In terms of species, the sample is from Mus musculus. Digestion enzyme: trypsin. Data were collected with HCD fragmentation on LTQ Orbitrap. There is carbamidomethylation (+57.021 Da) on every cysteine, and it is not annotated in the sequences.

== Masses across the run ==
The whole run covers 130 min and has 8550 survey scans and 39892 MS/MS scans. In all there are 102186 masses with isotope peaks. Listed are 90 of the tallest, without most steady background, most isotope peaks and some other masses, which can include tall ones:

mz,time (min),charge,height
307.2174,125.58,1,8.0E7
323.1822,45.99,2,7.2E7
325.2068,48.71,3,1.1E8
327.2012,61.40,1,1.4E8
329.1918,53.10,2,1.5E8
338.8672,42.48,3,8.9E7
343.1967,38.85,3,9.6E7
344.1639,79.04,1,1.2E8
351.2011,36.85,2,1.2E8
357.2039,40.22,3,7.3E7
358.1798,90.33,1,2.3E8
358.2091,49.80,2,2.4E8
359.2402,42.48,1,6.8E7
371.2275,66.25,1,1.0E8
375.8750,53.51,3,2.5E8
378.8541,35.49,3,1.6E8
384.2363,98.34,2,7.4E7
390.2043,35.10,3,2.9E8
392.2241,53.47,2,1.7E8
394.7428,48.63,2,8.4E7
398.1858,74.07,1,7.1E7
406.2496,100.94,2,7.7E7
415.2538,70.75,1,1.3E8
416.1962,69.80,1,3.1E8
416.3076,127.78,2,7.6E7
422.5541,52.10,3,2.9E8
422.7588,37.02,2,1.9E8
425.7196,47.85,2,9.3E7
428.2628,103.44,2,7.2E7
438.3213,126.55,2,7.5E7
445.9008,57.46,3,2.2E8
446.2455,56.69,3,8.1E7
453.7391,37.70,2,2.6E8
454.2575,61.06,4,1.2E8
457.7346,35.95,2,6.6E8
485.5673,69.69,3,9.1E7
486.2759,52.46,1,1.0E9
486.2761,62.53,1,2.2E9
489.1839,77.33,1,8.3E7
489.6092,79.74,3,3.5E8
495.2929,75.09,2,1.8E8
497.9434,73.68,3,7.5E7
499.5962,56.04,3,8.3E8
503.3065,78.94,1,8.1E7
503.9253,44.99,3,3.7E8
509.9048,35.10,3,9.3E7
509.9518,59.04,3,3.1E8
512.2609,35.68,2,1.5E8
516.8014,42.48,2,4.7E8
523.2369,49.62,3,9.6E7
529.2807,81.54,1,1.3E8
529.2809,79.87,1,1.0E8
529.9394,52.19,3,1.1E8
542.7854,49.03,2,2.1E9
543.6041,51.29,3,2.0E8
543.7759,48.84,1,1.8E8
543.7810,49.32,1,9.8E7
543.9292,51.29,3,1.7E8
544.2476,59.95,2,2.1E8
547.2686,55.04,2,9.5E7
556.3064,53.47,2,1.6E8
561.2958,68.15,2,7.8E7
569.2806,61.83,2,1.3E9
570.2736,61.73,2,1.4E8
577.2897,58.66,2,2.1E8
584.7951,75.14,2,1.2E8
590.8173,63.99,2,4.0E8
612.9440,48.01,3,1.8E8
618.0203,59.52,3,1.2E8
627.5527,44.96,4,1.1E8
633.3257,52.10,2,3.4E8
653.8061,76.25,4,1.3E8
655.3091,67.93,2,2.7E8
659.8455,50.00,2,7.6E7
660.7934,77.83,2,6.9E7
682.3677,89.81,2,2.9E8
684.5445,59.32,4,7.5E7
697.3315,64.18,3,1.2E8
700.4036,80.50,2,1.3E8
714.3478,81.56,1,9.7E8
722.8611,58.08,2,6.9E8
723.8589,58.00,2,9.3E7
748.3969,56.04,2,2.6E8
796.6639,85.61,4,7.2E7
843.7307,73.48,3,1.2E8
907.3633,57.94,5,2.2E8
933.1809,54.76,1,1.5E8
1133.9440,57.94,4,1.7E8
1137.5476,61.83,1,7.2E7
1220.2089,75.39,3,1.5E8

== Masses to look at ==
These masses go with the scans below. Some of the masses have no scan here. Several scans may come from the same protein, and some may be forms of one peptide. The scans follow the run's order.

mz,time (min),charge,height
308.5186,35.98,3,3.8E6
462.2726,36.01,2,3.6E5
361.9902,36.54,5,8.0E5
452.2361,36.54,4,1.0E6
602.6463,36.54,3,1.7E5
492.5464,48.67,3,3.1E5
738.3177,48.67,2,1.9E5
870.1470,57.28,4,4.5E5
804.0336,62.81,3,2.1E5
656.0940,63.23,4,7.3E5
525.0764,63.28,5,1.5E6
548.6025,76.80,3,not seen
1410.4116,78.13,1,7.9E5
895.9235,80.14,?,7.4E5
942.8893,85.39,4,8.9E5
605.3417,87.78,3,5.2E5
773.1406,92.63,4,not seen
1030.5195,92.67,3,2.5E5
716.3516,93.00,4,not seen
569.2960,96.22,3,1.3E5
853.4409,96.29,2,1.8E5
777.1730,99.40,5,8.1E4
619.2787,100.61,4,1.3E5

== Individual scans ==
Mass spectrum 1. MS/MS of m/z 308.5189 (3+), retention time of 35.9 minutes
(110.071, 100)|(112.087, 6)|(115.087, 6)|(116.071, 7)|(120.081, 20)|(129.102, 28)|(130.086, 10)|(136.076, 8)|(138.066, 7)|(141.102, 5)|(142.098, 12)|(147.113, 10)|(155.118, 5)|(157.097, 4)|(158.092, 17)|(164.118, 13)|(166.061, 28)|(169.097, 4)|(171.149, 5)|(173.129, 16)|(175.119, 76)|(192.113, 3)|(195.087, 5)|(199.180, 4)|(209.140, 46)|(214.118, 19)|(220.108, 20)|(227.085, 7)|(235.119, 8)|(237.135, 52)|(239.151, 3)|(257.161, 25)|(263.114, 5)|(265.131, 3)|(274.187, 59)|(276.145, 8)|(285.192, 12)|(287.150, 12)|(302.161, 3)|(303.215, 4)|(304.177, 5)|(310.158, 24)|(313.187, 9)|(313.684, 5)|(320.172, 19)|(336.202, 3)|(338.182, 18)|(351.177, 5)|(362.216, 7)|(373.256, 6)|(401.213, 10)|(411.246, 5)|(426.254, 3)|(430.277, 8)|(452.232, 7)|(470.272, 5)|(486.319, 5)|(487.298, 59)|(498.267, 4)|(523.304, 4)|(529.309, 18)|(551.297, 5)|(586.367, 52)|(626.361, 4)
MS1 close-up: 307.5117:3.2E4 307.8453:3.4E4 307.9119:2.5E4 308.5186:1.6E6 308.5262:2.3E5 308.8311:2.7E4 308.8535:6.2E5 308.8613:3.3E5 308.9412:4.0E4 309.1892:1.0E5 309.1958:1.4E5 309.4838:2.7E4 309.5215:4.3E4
What each peak is: 110.071 (H immonium), 175.119 (y1), 274.187 (y2), 487.298 (y5), 586.367 (y6), 237.135 (int(VH)), 209.140 (int(VH-CO)), 129.102 (int(VG-CO)), 257.161 (y2-NH3), 214.118 (int(VGG)), 320.172 (b3-H2O), 338.182 (b3), 158.092 (y1-NH3), 173.129 (a2), 313.187 (int(VGGV)), 430.277 (y4), 362.216 (y7 2+), 373.256 (y3), 112.087 (R-NH3 immonium), 551.297 (b6), 351.177 (int(HVGG)), 470.272 (y5-NH3), 157.097 (int(VG)), 336.202 (int(VHV))
Peptide matches:
* TVHVGGVVR [0.99]
Protein: Ribosome biogenesis protein BOP1 (Bop1, P97452)

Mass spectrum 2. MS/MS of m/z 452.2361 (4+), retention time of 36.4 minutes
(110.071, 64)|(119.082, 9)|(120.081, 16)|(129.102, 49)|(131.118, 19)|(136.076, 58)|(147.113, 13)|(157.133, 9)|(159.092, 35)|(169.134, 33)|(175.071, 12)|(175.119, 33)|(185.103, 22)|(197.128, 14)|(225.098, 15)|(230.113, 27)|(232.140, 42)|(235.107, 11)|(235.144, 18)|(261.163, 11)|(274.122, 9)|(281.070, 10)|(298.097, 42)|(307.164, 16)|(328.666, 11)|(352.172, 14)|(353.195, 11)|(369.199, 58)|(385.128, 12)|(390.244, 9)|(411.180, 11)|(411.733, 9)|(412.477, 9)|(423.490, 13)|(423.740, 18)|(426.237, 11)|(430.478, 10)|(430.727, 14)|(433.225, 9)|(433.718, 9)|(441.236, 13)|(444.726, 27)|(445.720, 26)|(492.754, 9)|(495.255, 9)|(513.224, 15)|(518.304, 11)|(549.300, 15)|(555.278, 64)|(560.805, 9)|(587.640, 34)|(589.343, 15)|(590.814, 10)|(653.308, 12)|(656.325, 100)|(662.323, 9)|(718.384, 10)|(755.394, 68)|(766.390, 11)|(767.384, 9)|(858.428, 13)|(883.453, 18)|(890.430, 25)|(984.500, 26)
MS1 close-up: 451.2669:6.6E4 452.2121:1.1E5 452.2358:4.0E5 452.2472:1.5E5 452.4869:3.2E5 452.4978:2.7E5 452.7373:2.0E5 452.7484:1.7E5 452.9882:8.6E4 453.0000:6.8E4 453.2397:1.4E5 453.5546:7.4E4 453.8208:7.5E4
What each peak is: 656.325 (y5), 755.394 (y6), 110.071 (H immonium), 555.278 (y4), 369.199 (y3), 298.097 (int(CH)), 232.140 (y2), 159.092 (W immonium), 169.134 (int(PV-CO)), 175.119 (y1), 230.113 (int(TQ)), 984.500 (y8), 185.103 (y3 2+), 883.453 (y7), 225.098 (int(HS)), 513.224 (int(CHSK)), 197.128 (int(PV)), 352.172 (y3-NH3), 385.128 (int(CHS)), 411.180 (b3), 426.237 (int(PVTQ)), 328.666 (y5 2+), 353.195 (int(HSK)), 590.814 (y10 2+), 492.754 (y8 2+), 274.122 (b2), 433.718 (y7-NH3 2+), 433.225 (y7-H2O 2+)
Peptide matches:
* ICHSKPVTQVTWHGR [0.99]
Protein: Ribosome biogenesis protein BOP1 (Bop1, P97452)

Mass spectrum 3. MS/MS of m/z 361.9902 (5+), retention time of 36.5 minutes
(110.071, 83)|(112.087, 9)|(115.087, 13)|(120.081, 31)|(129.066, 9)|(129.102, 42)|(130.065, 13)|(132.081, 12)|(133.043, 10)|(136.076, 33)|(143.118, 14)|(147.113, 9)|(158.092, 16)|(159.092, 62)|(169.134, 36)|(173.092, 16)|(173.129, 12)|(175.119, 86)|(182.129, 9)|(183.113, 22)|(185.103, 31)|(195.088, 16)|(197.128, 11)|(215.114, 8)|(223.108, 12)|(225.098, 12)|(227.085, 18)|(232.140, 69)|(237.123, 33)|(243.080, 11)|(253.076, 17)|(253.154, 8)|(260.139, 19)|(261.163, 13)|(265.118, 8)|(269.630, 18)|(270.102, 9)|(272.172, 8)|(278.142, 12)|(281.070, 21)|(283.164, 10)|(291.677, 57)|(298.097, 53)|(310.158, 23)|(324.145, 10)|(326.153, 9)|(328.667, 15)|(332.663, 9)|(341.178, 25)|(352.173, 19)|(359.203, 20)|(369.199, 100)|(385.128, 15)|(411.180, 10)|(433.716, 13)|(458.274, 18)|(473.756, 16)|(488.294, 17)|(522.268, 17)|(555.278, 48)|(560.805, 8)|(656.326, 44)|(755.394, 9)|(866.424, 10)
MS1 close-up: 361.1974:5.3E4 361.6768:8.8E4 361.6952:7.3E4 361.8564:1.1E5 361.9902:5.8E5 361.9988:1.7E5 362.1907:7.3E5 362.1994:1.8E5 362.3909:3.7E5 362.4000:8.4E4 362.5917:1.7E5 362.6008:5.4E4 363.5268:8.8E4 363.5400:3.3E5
The same neutral mass as scan 2, at another charge and at about the same time. The peaks in common include scan 2's y1, y2, y3, y3 2+, y4, y5, y5 2+ and y6.
What each peak is: 369.199 (y3), 175.119 (y1), 110.071 (H immonium), 232.140 (y2), 159.092 (W immonium), 298.097 (int(CH)), 555.278 (y4), 656.326 (y5), 169.134 (int(PV-CO)), 185.103 (y3 2+), 352.173 (y3-NH3), 269.630 (y4-NH3 2+), 158.092 (y1-NH3), 195.088 (int(HG)), 385.128 (int(CHS)), 328.667 (y5 2+), 433.716 (y7-NH3 2+), 278.142 (y4 2+), 225.098 (int(HS)), 197.128 (int(PV)), 324.145 (int(WH)), 133.043 (C(cam) immonium), 411.180 (b3), 866.424 (y7-NH3), 755.394 (y6), 112.087 (R-NH3 immonium), 270.102 (int(CH-CO)), 215.114 (y2-NH3)
Peptide matches:
* ICHSKPVTQVTWHGR [0.99]
Protein: Ribosome biogenesis protein BOP1 (Bop1, P97452)

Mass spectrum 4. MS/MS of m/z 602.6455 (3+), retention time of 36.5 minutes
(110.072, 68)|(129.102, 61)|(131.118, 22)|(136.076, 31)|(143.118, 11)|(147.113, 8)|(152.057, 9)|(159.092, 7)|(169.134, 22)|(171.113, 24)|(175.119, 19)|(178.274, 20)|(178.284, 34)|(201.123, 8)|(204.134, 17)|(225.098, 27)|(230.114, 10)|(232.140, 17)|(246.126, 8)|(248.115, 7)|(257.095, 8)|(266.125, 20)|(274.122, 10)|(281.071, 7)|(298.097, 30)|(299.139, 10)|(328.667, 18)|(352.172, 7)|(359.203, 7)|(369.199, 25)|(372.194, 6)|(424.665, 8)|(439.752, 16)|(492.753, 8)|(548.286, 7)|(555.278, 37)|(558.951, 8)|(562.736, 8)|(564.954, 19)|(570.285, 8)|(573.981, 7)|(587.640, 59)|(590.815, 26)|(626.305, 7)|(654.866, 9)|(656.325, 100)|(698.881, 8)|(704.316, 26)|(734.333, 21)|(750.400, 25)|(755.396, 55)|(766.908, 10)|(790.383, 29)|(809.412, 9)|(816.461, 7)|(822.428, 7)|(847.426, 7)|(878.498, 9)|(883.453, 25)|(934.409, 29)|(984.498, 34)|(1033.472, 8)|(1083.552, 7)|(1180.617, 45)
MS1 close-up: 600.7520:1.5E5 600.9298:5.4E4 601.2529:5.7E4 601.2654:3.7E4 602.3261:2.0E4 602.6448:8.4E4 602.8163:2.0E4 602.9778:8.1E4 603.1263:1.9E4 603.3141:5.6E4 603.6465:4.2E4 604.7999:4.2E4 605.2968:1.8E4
The same neutral mass as scan 3, in a different charge state and at about the same time. The peaks in common include that scan's y1, y2, y3, y4, y5, y5 2+ and y6.
What each peak is: 656.325 (y5), 110.072 (H immonium), 755.396 (y6), 1180.617 (y10), 555.278 (y4), 984.498 (y8), 298.097 (int(CH)), 225.098 (int(HS)), 590.815 (y10 2+), 883.453 (y7), 369.199 (y3), 564.954 (y14 3+), 175.119 (y1), 328.667 (y5 2+), 232.140 (y2), 230.114 (int(TQ)), 766.908 (y13 2+), 274.122 (b2), 654.866 (y11 2+), 201.123 (int(VT)), 492.753 (y8 2+), 246.126 (a2), 626.305 (b5), 352.172 (y3-NH3), 822.428 (b7), 159.092 (W immonium)
Peptide matches:
* ICHSKPVTQVTWHGR [0.99]
Protein: Ribosome biogenesis protein BOP1 (Bop1, P97452)
Likely co-fragmented peptide: VAVTEGCQPSR [z=2] - 171.113 (b2), 359.203 (y3), 704.316 (y6), 934.409 (y8), 1033.472 (y9)

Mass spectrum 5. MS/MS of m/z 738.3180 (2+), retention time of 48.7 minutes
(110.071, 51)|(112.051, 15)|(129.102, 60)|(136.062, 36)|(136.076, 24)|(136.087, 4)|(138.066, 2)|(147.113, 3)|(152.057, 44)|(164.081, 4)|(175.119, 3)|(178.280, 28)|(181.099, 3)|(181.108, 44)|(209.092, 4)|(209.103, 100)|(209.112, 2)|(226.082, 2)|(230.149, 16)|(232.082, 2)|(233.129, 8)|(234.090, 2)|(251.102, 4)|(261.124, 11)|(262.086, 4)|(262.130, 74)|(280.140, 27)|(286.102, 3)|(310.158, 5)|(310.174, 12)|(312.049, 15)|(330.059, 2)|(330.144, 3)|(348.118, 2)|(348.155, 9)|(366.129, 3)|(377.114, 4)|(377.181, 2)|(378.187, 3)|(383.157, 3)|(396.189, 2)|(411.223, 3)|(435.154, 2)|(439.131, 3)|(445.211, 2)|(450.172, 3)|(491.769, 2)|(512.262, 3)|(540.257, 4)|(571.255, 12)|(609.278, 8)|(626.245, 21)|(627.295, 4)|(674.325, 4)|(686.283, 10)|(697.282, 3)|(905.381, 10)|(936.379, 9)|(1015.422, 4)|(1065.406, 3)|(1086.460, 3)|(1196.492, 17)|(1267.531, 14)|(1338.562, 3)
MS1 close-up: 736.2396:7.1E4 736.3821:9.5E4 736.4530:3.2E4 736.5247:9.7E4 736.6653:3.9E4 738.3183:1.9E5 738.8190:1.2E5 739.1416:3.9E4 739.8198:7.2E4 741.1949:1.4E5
What each peak is: 209.103 (b2), 262.130 (b3-H2O), 110.071 (H immonium), 181.108 (a2), 280.140 (b3), 136.076 (Y immonium), 626.245 (int(PYSYD)), 1196.492 (y9), 230.149 (int(TK)), 1267.531 (y10), 310.174 (y2), 571.255 (y4), 261.124 (int(PY)), 686.283 (y5), 905.381 (b8), 936.379 (y7), 348.155 (int(PYS)), 609.278 (b6-H2O), 233.129 (int(PY-CO)), 627.295 (b6), 540.257 (b5), 377.114 (int(DCT)), 262.086 (int(CT)), 251.102 (int(YS)), 1338.562 (y11), 366.129 (int(SYD)), 439.131 (int(YDC)), 512.262 (a5), 330.144 (int(PYS-H2O)), 1065.406 (b9), 411.223 (y3), 348.118 (int(SYD-H2O)), 234.090 (int(CT-CO))
Peptide matches:
* HAAPYSYDCTKY [0.99]
Protein: Forkhead box protein C2 (Foxc2, Q61850)

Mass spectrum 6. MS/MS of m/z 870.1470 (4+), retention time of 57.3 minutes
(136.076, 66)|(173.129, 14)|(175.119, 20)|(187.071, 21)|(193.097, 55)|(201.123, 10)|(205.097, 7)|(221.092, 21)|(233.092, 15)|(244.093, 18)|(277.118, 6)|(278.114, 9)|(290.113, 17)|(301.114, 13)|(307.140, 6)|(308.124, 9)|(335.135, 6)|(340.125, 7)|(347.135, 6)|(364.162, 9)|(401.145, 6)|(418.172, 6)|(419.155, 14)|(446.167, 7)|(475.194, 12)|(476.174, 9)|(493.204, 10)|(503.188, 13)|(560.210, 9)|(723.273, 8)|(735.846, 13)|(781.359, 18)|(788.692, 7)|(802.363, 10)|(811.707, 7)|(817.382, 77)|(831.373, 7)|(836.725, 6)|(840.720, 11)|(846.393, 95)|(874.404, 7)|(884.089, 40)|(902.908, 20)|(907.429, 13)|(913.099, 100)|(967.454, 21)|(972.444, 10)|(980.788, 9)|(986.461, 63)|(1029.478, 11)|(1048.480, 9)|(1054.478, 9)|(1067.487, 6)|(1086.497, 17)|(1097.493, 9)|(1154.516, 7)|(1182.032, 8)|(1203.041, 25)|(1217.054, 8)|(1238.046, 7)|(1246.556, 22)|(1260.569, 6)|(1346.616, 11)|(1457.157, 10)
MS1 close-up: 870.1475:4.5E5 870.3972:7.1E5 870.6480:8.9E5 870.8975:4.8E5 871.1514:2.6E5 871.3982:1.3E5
What each peak is: -
Peptide matches: no reliable match

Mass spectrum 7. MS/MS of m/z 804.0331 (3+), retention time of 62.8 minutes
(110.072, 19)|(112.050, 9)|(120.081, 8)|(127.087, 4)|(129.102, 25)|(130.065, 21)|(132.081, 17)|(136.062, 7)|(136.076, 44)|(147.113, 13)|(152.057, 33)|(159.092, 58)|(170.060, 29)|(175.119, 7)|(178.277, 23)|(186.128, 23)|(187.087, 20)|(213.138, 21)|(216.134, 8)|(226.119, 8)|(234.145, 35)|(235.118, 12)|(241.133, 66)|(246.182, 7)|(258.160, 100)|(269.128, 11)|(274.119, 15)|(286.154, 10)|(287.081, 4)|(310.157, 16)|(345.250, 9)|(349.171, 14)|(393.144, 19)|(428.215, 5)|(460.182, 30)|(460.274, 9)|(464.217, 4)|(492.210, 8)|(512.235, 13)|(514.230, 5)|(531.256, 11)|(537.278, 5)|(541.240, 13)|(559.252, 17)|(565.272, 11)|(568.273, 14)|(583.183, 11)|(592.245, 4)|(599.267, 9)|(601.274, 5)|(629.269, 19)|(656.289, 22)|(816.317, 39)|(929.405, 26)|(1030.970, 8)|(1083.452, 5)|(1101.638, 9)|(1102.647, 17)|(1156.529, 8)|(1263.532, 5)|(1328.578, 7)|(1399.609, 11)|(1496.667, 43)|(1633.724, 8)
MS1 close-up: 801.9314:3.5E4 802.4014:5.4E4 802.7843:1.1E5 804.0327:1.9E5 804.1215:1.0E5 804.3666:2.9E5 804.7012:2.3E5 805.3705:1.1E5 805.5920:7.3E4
What each peak is: 258.160 (a2), 159.092 (W immonium), 136.076 (Y immonium), 1496.667 (y14), 816.317 (y7), 234.145 (y2), 929.405 (y8), 129.102 (y1-H2O), 656.289 (y6), 393.144 (int(SSM(ox)A)), 110.072 (H immonium), 349.171 (y3), 568.273 (int(PAGDNI)), 147.113 (y1), 512.235 (y4), 235.118 (int(HP)), 1399.609 (y13), 286.154 (b2), 599.267 (y5), 1633.724 (y15), 216.134 (y2-H2O), 1156.529 (y10), 226.119 (int(PAG)), 1328.578 (y12)
Peptide matches:
* WVSSM(ox)AVHPAGDNIICGSYDSK [0.98]
Protein: Ribosome biogenesis protein BOP1 (Bop1, P97452)

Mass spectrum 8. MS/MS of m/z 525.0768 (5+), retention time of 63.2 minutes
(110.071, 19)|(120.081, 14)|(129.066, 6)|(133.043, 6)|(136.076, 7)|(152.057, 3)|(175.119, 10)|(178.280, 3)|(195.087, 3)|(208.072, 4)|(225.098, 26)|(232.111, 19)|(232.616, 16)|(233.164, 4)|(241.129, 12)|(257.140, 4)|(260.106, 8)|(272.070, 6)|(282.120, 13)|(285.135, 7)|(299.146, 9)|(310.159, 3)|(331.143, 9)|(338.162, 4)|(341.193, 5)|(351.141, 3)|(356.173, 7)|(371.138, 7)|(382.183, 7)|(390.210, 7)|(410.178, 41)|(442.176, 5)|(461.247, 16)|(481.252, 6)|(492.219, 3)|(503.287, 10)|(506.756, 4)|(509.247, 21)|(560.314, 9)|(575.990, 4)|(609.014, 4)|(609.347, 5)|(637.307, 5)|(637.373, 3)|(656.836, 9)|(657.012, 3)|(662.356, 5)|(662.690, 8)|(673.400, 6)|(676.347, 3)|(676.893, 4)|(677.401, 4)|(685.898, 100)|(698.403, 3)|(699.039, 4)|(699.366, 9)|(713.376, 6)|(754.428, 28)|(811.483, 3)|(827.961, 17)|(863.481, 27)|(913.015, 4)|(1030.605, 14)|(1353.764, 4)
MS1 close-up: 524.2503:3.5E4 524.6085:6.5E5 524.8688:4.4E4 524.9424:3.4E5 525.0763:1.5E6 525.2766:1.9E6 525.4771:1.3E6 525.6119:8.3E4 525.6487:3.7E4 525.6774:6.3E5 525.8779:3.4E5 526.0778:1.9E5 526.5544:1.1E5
What each peak is: 685.898 (y12 2+), 410.178 (b4), 754.428 (y13 2+), 863.481 (y15 2+), 225.098 (b2), 509.247 (b5), 110.071 (H immonium), 232.111 (int(CV-CO)), 827.961 (y14 2+), 461.247 (y4), 120.081 (F immonium), 1030.605 (y9), 282.120 (b3), 175.119 (y1), 503.287 (y13 3+), 560.314 (y5), 331.143 (int(CVA)), 260.106 (int(CV)), 662.690 (y17 3+ 13C), 285.135 (int(FH)), 356.173 (int(AFH)), 382.183 (a4), 390.210 (y3), 481.252 (a5), 133.043 (C(cam) immonium), 673.400 (y6), 662.356 (y17 3+), 341.193 (int(PSR)), 609.347 (y16 3+ 13C), 637.307 (b6), 575.990 (y15 3+), 913.015 (y16 2+), 1353.764 (y12-NH3), 677.401 (y12-H2O 2+ 13C), 257.140 (int(FH-CO)), 609.014 (y16 3+), 676.893 (y12-H2O 2+), 492.219 (b5-NH3), 698.403 (int(PSRPFL)), 637.373 (y11 2+), 195.087 (int(HG))
Peptide matches:
* SHGQVQCVAFHPSRPFLLVASQR [0.99]
Protein: Ribosome biogenesis protein BOP1 (Bop1, P97452)

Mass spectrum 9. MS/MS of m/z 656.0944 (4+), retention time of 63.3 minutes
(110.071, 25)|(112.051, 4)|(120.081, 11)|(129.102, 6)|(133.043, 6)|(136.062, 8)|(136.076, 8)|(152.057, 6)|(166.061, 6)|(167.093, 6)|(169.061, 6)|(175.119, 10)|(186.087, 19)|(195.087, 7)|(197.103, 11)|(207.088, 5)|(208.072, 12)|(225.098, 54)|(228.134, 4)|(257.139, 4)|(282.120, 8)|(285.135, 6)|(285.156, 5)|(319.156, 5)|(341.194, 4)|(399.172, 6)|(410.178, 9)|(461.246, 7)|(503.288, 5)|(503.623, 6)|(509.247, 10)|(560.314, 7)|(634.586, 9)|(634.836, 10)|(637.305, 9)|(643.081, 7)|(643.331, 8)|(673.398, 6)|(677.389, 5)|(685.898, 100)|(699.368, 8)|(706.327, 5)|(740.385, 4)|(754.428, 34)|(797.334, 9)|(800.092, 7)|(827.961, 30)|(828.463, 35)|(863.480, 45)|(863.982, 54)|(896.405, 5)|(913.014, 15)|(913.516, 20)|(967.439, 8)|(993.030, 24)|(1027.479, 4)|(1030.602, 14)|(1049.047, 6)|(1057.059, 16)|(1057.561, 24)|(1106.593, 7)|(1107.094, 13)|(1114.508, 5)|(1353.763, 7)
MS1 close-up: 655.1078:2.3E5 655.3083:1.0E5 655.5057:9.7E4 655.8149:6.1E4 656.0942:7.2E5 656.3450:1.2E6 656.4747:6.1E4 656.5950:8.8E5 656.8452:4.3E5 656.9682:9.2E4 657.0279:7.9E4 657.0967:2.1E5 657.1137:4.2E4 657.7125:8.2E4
The same neutral mass as scan 8, in a different charge state and at about the same time. Recurring here: scan 8's y6, y9, y12 2+, y13 2+, y13 3+, y14 2+, y15 2+ and y16 2+.
What each peak is: 685.898 (y12 2+), 225.098 (b2), 863.982 (y15 2+ 13C), 863.480 (y15 2+), 828.463 (y14 2+ 13C), 754.428 (y13 2+), 827.961 (y14 2+), 110.071 (H immonium), 993.030 (y17 2+), 1057.561 (y18 2+ 13C), 913.516 (y16 2+ 13C), 186.087 (int(GQ)), 1057.059 (y18 2+), 913.014 (y16 2+), 1030.602 (y9), 1107.094 (y19 2+ 13C), 197.103 (a2), 120.081 (F immonium), 509.247 (b5), 175.119 (y1), 637.305 (b6), 410.178 (b4), 797.334 (b7), 967.439 (b9), 282.120 (b3), 461.246 (y4), 1106.593 (y19 2+), 560.314 (y5), 1353.763 (y12-NH3), 195.087 (int(HG)), 503.623 (y13 3+ 13C), 673.398 (y6), 133.043 (C(cam) immonium), 285.135 (int(FH)), 167.093 (int(HG-CO)), 399.172 (b7 2+), 1114.508 (b10), 677.389 (y12-NH3 2+), 285.156 (int(GQV)), 896.405 (b8), 503.288 (y13 3+), 319.156 (b6 2+), 207.088 (b2-H2O), 228.134 (int(QV)), 257.139 (int(FH-CO)), 341.194 (int(PSR))
Peptide matches:
* SHGQVQCVAFHPSRPFLLVASQR [0.99]
Protein: Ribosome biogenesis protein BOP1 (Bop1, P97452)

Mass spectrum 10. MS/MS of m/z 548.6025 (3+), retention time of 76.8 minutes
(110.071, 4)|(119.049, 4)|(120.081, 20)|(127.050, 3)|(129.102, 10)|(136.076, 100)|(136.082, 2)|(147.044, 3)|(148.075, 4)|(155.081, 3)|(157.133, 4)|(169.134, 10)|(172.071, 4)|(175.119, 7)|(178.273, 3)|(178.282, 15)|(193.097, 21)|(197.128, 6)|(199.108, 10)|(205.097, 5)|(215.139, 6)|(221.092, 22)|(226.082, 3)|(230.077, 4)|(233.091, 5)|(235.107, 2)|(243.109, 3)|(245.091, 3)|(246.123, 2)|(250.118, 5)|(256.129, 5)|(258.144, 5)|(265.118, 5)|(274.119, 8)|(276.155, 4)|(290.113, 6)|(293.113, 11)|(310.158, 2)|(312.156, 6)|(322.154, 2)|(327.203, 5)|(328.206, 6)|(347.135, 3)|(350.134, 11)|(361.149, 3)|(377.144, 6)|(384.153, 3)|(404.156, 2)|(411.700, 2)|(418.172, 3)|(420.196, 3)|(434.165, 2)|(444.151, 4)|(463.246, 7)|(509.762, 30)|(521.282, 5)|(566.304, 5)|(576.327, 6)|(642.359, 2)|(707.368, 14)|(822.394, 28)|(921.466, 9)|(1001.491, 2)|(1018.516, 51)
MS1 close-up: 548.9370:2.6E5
What each peak is: 136.076 (Y immonium), 1018.516 (y8), 509.762 (y8 2+), 822.394 (b7), 221.092 (b2), 193.097 (a2), 707.368 (y5), 350.134 (int(GYE)), 293.113 (int(YE)), 169.134 (int(PV-CO)), 921.466 (y7), 175.119 (y1), 463.246 (y3), 197.128 (int(PV)), 576.327 (y4), 312.156 (int(PVD)), 265.118 (int(YE-CO)), 566.304 (y9 2+), 384.153 (b3), 411.700 (y6 2+), 1001.491 (y8-NH3)
Peptide matches:
* YGYEIPVDMLCKR [0.99]
Protein: Proteasome subunit alpha type-6 (Psma6, Q9QUM9)

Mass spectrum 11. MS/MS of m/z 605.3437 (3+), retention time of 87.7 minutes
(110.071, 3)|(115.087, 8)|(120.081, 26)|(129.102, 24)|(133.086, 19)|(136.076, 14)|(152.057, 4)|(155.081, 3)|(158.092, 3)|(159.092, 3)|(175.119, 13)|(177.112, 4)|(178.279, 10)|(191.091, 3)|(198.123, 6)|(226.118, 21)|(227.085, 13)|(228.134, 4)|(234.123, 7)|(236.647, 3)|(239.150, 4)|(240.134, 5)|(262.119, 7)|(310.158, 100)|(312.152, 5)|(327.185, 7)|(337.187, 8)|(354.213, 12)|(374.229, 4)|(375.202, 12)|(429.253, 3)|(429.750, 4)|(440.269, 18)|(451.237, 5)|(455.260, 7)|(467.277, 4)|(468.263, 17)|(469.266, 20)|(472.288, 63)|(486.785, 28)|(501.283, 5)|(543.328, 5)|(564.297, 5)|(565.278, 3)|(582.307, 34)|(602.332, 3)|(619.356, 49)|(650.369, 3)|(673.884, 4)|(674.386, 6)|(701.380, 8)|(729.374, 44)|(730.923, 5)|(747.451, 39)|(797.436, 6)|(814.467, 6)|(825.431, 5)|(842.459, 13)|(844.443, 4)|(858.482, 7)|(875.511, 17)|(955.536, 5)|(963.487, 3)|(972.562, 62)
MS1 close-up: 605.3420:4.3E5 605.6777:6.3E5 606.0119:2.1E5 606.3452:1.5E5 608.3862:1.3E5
What each peak is: 472.288 (y4), 972.562 (y8), 619.356 (y5), 729.374 (b4), 747.451 (y6), 582.307 (b3), 486.785 (y8 2+), 120.081 (F immonium), 226.118 (int(PQ)), 440.269 (a2), 468.263 (b2), 875.511 (y7), 842.459 (b5), 175.119 (y1), 375.202 (int(LNF)), 354.213 (int(PQK)), 701.380 (a4), 262.119 (int(NF)), 234.123 (int(NF-CO)), 455.260 (y4-NH3), 327.185 (a1), 858.482 (y7-NH3), 674.386 (y11 2+ 13C), 198.123 (int(PQ-CO)), 814.467 (a5), 501.283 (int(PQKF)), 451.237 (b2-NH3), 564.297 (b3-H2O), 955.536 (y8-NH3), 825.431 (b5-NH3), 543.328 (y9 2+), 673.884 (y11 2+), 374.229 (y6 2+), 228.134 (y4-NH3 2+), 429.750 (y7-NH3 2+), 429.253 (y7-H2O 2+), 236.647 (y4 2+), 602.332 (y5-NH3), 158.092 (y1-NH3), 565.278 (b3-NH3)
Peptide matches:
* K(bio)LNFLPQKFPSLR [0.65]
* something unlisted [0.35]
Protein: Ribosome biogenesis protein BOP1 (Bop1, P97452), if the peptide is right

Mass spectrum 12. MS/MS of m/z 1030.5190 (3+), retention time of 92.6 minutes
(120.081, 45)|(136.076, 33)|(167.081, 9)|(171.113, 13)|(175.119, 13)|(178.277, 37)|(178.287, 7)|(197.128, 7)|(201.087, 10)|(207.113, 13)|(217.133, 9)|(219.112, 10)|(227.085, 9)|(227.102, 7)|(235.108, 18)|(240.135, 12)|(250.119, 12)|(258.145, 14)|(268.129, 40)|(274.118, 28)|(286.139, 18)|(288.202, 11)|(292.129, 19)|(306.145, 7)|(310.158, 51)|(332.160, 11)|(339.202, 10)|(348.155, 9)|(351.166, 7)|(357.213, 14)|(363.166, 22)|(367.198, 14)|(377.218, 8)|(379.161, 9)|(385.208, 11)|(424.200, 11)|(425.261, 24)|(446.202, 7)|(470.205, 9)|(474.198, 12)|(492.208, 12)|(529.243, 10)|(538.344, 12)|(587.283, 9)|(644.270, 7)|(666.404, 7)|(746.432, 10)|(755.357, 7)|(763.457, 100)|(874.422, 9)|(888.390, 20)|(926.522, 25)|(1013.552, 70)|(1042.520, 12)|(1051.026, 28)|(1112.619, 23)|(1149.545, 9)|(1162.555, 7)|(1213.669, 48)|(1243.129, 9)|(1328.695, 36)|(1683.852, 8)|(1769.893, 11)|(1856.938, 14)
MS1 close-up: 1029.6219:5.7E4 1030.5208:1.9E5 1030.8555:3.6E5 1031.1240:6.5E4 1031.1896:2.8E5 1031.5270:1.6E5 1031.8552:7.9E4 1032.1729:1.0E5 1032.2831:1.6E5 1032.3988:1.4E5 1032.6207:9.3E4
What each peak is: 763.457 (y6), 1013.552 (y8), 1213.669 (y10), 120.081 (F immonium), 268.129 (int(PST-H2O)), 1328.695 (y11), 136.076 (Y immonium), 1051.026 (y16 2+), 274.118 (int(GSF-H2O)), 926.522 (y7), 425.261 (y3), 1112.619 (y9), 363.166 (int(GSFA)), 888.390 (int(PFSSK(bio)D)), 292.129 (int(GSF)), 235.108 (int(SF)), 286.139 (int(PST)), 258.145 (b3), 1856.938 (y14), 171.113 (b2), 175.119 (y1), 207.113 (int(SF-CO)), 240.135 (b3-H2O), 538.344 (y4), 1042.520 (y16-NH3 2+), 332.160 (int(PFS)), 288.202 (y2), 1769.893 (y13), 385.208 (int(PSTV)), 746.432 (y6-NH3), 201.087 (int(AE)), 339.202 (int(PQL)), 529.243 (int(SSK(bio))), 219.112 (int(FA)), 587.283 (b6-H2O), 470.205 (int(K(bio)D)), 348.155 (int(FAE)), 1243.129 (y20 2+), 227.102 (int(EP)), 644.270 (int(SSK(bio)D)), 306.145 (int(SFA)), 666.404 (y5), 197.128 (int(VP))
Peptide matches:
* IGSFAEPSTVPFSSK(bio)DTVSYPQLHLR [0.90]
Protein: Histone-lysine N-methyltransferase 2A (Kmt2a, P55200)

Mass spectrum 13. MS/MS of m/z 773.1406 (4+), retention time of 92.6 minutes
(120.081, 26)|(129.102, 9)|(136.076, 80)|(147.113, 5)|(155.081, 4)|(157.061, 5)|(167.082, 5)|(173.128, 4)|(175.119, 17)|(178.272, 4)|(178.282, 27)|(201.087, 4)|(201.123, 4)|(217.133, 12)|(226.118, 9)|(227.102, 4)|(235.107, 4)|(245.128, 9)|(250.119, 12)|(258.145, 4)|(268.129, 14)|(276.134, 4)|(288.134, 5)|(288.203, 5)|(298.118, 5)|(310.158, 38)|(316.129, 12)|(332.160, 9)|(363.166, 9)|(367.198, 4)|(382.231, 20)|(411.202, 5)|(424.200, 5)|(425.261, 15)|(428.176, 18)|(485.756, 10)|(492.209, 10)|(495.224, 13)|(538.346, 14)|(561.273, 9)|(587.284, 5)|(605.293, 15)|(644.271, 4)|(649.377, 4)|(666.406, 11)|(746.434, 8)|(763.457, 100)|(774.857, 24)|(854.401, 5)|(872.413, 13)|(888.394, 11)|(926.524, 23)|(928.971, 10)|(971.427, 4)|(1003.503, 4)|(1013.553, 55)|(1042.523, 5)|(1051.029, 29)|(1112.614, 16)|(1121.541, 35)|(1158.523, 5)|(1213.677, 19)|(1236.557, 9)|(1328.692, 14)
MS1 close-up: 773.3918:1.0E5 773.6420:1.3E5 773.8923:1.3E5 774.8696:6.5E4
Same neutral mass as scan 12, at another charge and at about the same time. Shared peaks include scan 12's y5, y6, y7, y8, y9, y10, y11 and y16 2+.
What each peak is: 763.457 (y6), 136.076 (Y immonium), 1013.553 (y8), 1051.029 (y16 2+), 120.081 (F immonium), 926.524 (y7), 382.231 (y6 2+), 1213.677 (y10), 175.119 (y1), 1112.614 (y9), 605.293 (b6), 425.261 (y3), 538.346 (y4), 1328.692 (y11), 872.413 (b9-H2O), 217.133 (int(PF-CO)), 888.394 (int(PFSSK(bio)D)), 666.406 (y5), 928.971 (y14 2+), 245.128 (int(PF)), 226.118 (int(PQ)), 363.166 (int(GSFA)), 332.160 (int(PFS)), 746.434 (y6-NH3), 1042.523 (y16-NH3 2+), 587.284 (b6-H2O), 288.203 (y2), 227.102 (int(EP)), 201.087 (int(AE)), 644.271 (int(SSK(bio)D)), 258.145 (b3), 235.107 (int(SF)), 649.377 (y5-NH3), 201.123 (int(TV)), 173.128 (int(TV-CO))
Peptide matches:
* IGSFAEPSTVPFSSK(bio)DTVSYPQLHLR [0.85]
* something unlisted [0.15]
Protein: Histone-lysine N-methyltransferase 2A (Kmt2a, P55200)

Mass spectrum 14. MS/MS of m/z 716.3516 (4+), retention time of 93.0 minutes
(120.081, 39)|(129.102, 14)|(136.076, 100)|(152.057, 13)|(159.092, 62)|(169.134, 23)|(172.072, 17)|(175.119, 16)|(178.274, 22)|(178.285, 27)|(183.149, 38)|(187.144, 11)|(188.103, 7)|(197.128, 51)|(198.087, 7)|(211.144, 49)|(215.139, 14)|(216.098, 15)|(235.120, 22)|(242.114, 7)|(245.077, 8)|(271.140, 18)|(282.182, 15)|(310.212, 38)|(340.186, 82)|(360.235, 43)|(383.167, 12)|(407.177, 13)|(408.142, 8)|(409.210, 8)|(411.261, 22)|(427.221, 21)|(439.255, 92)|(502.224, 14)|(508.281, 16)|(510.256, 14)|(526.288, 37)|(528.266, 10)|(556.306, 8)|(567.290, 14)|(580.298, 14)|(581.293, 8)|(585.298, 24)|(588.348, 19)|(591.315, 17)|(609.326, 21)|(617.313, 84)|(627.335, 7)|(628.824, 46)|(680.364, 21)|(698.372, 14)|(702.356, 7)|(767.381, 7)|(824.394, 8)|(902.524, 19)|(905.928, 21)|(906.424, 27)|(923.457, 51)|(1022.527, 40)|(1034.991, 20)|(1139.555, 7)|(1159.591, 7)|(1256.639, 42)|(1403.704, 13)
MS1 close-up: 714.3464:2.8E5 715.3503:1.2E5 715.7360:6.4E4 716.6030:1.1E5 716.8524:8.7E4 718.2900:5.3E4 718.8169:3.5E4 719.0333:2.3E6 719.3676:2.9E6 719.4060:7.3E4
What each peak is: 136.076 (Y immonium), 159.092 (y4 3+), 923.457 (y8), 628.824 (y11 2+), 360.235 (y3), 1256.639 (y11), 1022.527 (y9), 120.081 (F immonium), 310.212 (int(VPL)), 906.424 (y8-NH3), 585.298 (b6), 905.928 (y15 2+), 588.348 (y5), 271.140 (int(VGN)), 175.119 (y1), 216.098 (b2), 282.182 (int(PLA)), 580.298 (y10 2+), 567.290 (b6-H2O), 1403.704 (y12), 408.142 (int(YDE)), 824.394 (y14 2+), 1139.555 (y19 2+), 188.103 (a2), 1159.591 (y10), 198.087 (b2-H2O), 702.356 (y12 2+)
Peptide matches:
* NTVGNVPLAWYDEFPHVGYDLDGKR [0.99]
Protein: Ribosome biogenesis protein BOP1 (Bop1, P97452)

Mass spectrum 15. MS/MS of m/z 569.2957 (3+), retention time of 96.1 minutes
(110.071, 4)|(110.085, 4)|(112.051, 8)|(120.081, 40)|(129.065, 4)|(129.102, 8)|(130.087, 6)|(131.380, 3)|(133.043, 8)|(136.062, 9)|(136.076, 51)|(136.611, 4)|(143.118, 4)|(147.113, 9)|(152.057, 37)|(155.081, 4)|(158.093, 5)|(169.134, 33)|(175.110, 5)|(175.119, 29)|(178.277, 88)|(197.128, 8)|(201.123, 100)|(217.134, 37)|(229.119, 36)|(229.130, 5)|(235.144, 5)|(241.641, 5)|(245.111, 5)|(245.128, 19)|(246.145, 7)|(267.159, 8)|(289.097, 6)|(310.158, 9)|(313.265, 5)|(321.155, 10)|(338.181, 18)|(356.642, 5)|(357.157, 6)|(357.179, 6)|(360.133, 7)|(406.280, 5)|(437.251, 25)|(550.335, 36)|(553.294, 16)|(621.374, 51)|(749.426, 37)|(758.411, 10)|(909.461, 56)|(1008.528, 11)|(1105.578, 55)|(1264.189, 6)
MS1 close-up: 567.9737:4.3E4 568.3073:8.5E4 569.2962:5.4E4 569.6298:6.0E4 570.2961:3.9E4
What each peak is: 201.123 (a2), 909.461 (y7), 1105.578 (y9), 621.374 (y5), 136.076 (Y immonium), 120.081 (F immonium), 217.134 (int(PF-CO)), 749.426 (y6), 550.335 (y4), 229.119 (b2), 169.134 (int(PV-CO)), 175.119 (y1), 437.251 (y3), 245.128 (int(PF)), 338.181 (y2), 553.294 (y9 2+), 1008.528 (y8), 321.155 (y2-NH3), 197.128 (int(PV)), 267.159 (y4-NH3 2+), 133.043 (C(cam) immonium), 360.133 (int(CQA)), 357.179 (b3), 357.157 (int(PVC)), 289.097 (int(CQ)), 158.093 (y1-NH3)
Peptide matches:
* DLQPFPVCQALVYR [0.50]
* DLQPFPVCQAIVYR [0.50]
Mass alone cannot separate the I and L versions.
Protein: Ribosome biogenesis protein BOP1 (Bop1, P97452)

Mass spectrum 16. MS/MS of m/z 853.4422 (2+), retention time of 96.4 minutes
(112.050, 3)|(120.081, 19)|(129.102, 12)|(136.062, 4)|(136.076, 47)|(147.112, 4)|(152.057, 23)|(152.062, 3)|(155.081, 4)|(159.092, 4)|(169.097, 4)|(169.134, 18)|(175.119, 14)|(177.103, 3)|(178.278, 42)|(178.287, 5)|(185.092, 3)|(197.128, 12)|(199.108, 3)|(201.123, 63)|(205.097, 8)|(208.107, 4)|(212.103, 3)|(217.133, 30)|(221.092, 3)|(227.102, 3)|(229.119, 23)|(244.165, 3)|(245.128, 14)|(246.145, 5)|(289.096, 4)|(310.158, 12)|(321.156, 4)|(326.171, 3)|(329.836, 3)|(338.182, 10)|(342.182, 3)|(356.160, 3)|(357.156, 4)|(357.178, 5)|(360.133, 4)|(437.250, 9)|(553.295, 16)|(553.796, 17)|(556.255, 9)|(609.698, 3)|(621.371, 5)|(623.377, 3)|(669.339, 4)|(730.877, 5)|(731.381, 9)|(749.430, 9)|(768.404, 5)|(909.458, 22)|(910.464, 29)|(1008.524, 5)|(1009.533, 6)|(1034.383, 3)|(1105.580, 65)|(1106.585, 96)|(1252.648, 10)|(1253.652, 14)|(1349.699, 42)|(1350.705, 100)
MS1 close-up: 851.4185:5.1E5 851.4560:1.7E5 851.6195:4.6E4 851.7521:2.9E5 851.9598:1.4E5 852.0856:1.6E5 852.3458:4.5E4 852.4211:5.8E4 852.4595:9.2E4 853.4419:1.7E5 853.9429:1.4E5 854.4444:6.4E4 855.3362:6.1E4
What each peak is: 1105.580 (y9), 201.123 (a2), 136.076 (Y immonium), 1349.699 (y11), 217.133 (int(PF-CO)), 229.119 (b2), 909.458 (y7), 120.081 (F immonium), 169.134 (int(PV-CO)), 553.796 (y9 2+ 13C), 553.295 (y9 2+), 245.128 (int(PF)), 1253.652 (y10 13C), 175.119 (y1), 197.128 (int(PV)), 338.182 (y2), 1252.648 (y10), 437.250 (y3), 749.430 (y6), 556.255 (int(PVCQA)), 731.381 (y12-NH3 2+ 13C), 1009.533 (y8 13C), 621.371 (y5), 730.877 (y12-NH3 2+), 1008.524 (y8), 357.178 (b3), 669.339 (int(PVCQAL)), 321.156 (y2-NH3), 289.096 (int(CQ)), 357.156 (int(PVC)), 360.133 (int(CQA)), 342.182 (int(PFP))
Peptide matches:
* DLQPFPVCQALVYR [0.50]
* DLQPFPVCQAIVYR [0.50]
Mass alone cannot separate the I and L versions.
Protein: Ribosome biogenesis protein BOP1 (Bop1, P97452)

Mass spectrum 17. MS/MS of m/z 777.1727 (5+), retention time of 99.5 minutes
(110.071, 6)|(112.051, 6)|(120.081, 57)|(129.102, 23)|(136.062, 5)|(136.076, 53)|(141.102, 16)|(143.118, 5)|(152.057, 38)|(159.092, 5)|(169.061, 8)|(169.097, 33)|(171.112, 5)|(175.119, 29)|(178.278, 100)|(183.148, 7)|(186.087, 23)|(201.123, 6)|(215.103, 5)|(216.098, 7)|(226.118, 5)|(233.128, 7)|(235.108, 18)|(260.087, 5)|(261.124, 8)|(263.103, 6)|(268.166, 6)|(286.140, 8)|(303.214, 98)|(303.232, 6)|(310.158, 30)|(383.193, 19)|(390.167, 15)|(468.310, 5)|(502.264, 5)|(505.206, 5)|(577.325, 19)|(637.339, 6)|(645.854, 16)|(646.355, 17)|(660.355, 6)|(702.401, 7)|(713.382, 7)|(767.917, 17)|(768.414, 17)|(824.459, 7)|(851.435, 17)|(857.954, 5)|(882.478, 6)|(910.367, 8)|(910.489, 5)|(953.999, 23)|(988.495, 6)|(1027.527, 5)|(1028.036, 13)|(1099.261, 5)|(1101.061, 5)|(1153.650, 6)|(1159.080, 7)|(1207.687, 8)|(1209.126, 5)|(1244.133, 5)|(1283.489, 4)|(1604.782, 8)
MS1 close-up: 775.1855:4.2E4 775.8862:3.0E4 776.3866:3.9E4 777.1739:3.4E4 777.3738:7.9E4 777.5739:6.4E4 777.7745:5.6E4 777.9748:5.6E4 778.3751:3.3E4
What each peak is: 303.214 (y2), 120.081 (F immonium), 136.076 (Y immonium), 169.097 (int(PA)), 175.119 (y1), 186.087 (b2), 953.999 (y17 2+), 383.193 (int(PAVD)), 577.325 (y10 2+), 235.108 (int(FS)), 768.414 (y13 2+ 13C), 646.355 (y11 2+ 13C), 767.917 (y13 2+), 141.102 (int(PA-CO)), 645.854 (y11 2+), 390.167 (int(PYE)), 261.124 (int(PY)), 169.061 (b2-NH3), 910.367 (b9), 286.140 (int(AVD)), 216.098 (int(TN)), 702.401 (y12 2+), 824.459 (y14 2+), 233.128 (int(PY-CO)), 263.103 (int(DF)), 201.123 (int(VT)), 1153.650 (y10), 637.339 (y11-NH3 2+), 268.166 (int(PAV)), 110.071 (H immonium), 1027.527 (y18 2+), 505.206 (b5), 910.489 (y16 2+), 143.118 (int(AV-CO)), 260.087 (int(GDS)), 215.103 (int(VD)), 171.112 (int(AV)), 1101.061 (y19 2+)
Peptide matches:
* GQFGDSGFNPYEPAVDFFSGDIMIHPVTNRPADKR [0.90]
Protein: Ribosome biogenesis protein BOP1 (Bop1, P97452)

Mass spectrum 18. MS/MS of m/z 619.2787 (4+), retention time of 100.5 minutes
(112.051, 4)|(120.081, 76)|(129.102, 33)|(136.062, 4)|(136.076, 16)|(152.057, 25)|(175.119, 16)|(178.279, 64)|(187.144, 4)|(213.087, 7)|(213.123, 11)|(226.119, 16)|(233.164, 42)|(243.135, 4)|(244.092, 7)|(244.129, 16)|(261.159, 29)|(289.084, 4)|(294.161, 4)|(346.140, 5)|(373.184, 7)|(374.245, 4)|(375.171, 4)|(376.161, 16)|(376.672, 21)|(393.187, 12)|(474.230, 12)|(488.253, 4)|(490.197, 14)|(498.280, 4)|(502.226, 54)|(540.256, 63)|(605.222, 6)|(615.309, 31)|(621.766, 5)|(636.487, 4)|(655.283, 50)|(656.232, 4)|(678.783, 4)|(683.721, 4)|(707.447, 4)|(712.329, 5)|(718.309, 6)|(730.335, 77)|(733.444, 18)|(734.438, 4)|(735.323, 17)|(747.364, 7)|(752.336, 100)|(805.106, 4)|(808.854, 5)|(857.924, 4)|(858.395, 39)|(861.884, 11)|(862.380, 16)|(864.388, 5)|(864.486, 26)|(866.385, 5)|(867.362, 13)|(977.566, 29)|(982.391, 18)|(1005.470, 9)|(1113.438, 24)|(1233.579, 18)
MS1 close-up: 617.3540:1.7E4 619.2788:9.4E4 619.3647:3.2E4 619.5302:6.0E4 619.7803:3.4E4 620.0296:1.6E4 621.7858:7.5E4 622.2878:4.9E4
What each peak is: 752.336 (y5), 730.335 (b6), 120.081 (F immonium), 540.256 (y3), 502.226 (b4), 655.283 (y4), 233.164 (int(FL-CO)), 858.395 (b7), 615.309 (b5), 261.159 (int(FL)), 1113.438 (y8), 376.672 (y5 2+), 982.391 (y7), 1233.579 (b10), 735.323 (y11 2+), 376.161 (y2-NH3), 175.119 (y1), 244.129 (int(DK)), 862.380 (b14 2+ 13C), 490.197 (int(DKMD)), 867.362 (y6), 474.230 (a4), 393.187 (y2), 861.884 (b14 2+), 1005.470 (b8), 213.087 (int(DP)), 373.184 (b3), 244.092 (int(DQ)), 808.854 (y12 2+), 712.329 (b6-H2O), 678.783 (y10 2+), 375.171 (int(DKM)), 488.253 (int(LDKM)), 243.135 (int(EL))
Peptide matches:
* TRDELDQFLDKMDDPDFW(diox)R [0.90]
Protein: Ribosome biogenesis protein BOP1 (Bop1, P97452)

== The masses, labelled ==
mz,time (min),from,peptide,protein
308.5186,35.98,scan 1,TVHVGGVVR,Bop1
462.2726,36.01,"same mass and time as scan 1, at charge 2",TVHVGGVVR,Bop1
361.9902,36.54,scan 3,ICHSKPVTQVTWHGR,Bop1
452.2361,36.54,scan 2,ICHSKPVTQVTWHGR,Bop1
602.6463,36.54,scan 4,ICHSKPVTQVTWHGR,Bop1
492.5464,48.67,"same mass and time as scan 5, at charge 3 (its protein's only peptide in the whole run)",HAAPYSYDCTKY,Foxc2 (rests on one peptide)
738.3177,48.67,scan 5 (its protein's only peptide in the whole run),HAAPYSYDCTKY,Foxc2 (rests on one peptide)
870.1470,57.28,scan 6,unknown,-
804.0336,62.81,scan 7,WVSSM(ox)AVHPAGDNIICGSYDSK,Bop1
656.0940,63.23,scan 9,SHGQVQCVAFHPSRPFLLVASQR,Bop1
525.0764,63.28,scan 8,SHGQVQCVAFHPSRPFLLVASQR,Bop1
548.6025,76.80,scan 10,YGYEIPVDMLCKR,Psma6
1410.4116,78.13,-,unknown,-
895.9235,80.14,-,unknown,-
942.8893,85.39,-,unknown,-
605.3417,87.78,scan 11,K(bio)LNFLPQKFPSLR (uncertain),"Bop1, if the peptide is right"
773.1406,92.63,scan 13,IGSFAEPSTVPFSSK(bio)DTVSYPQLHLR,Kmt2a
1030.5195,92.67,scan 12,IGSFAEPSTVPFSSK(bio)DTVSYPQLHLR,Kmt2a
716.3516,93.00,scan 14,NTVGNVPLAWYDEFPHVGYDLDGKR,Bop1
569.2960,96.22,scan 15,DLQPFPVCQALVYR (I or L uncertain),Bop1
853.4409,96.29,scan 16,DLQPFPVCQALVYR (I or L uncertain),Bop1
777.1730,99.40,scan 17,GQFGDSGFNPYEPAVDFFSGDIMIHPVTNRPADKR,Bop1
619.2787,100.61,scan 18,TRDELDQFLDKMDDPDFW(diox)R,Bop1

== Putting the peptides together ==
- Scans 1, 2, 3, 4, 7, 8, 9, 14, 15, 16, 17 and 18: 8 peptides of Ribosome biogenesis protein BOP1 (Bop1, P97452). These scans cover residues 120-144, 151-169, 196-230, 383-396, 436-444, 517-531, 564-586 and 608-629 of its 732 residues. Scan 11 may belong here too.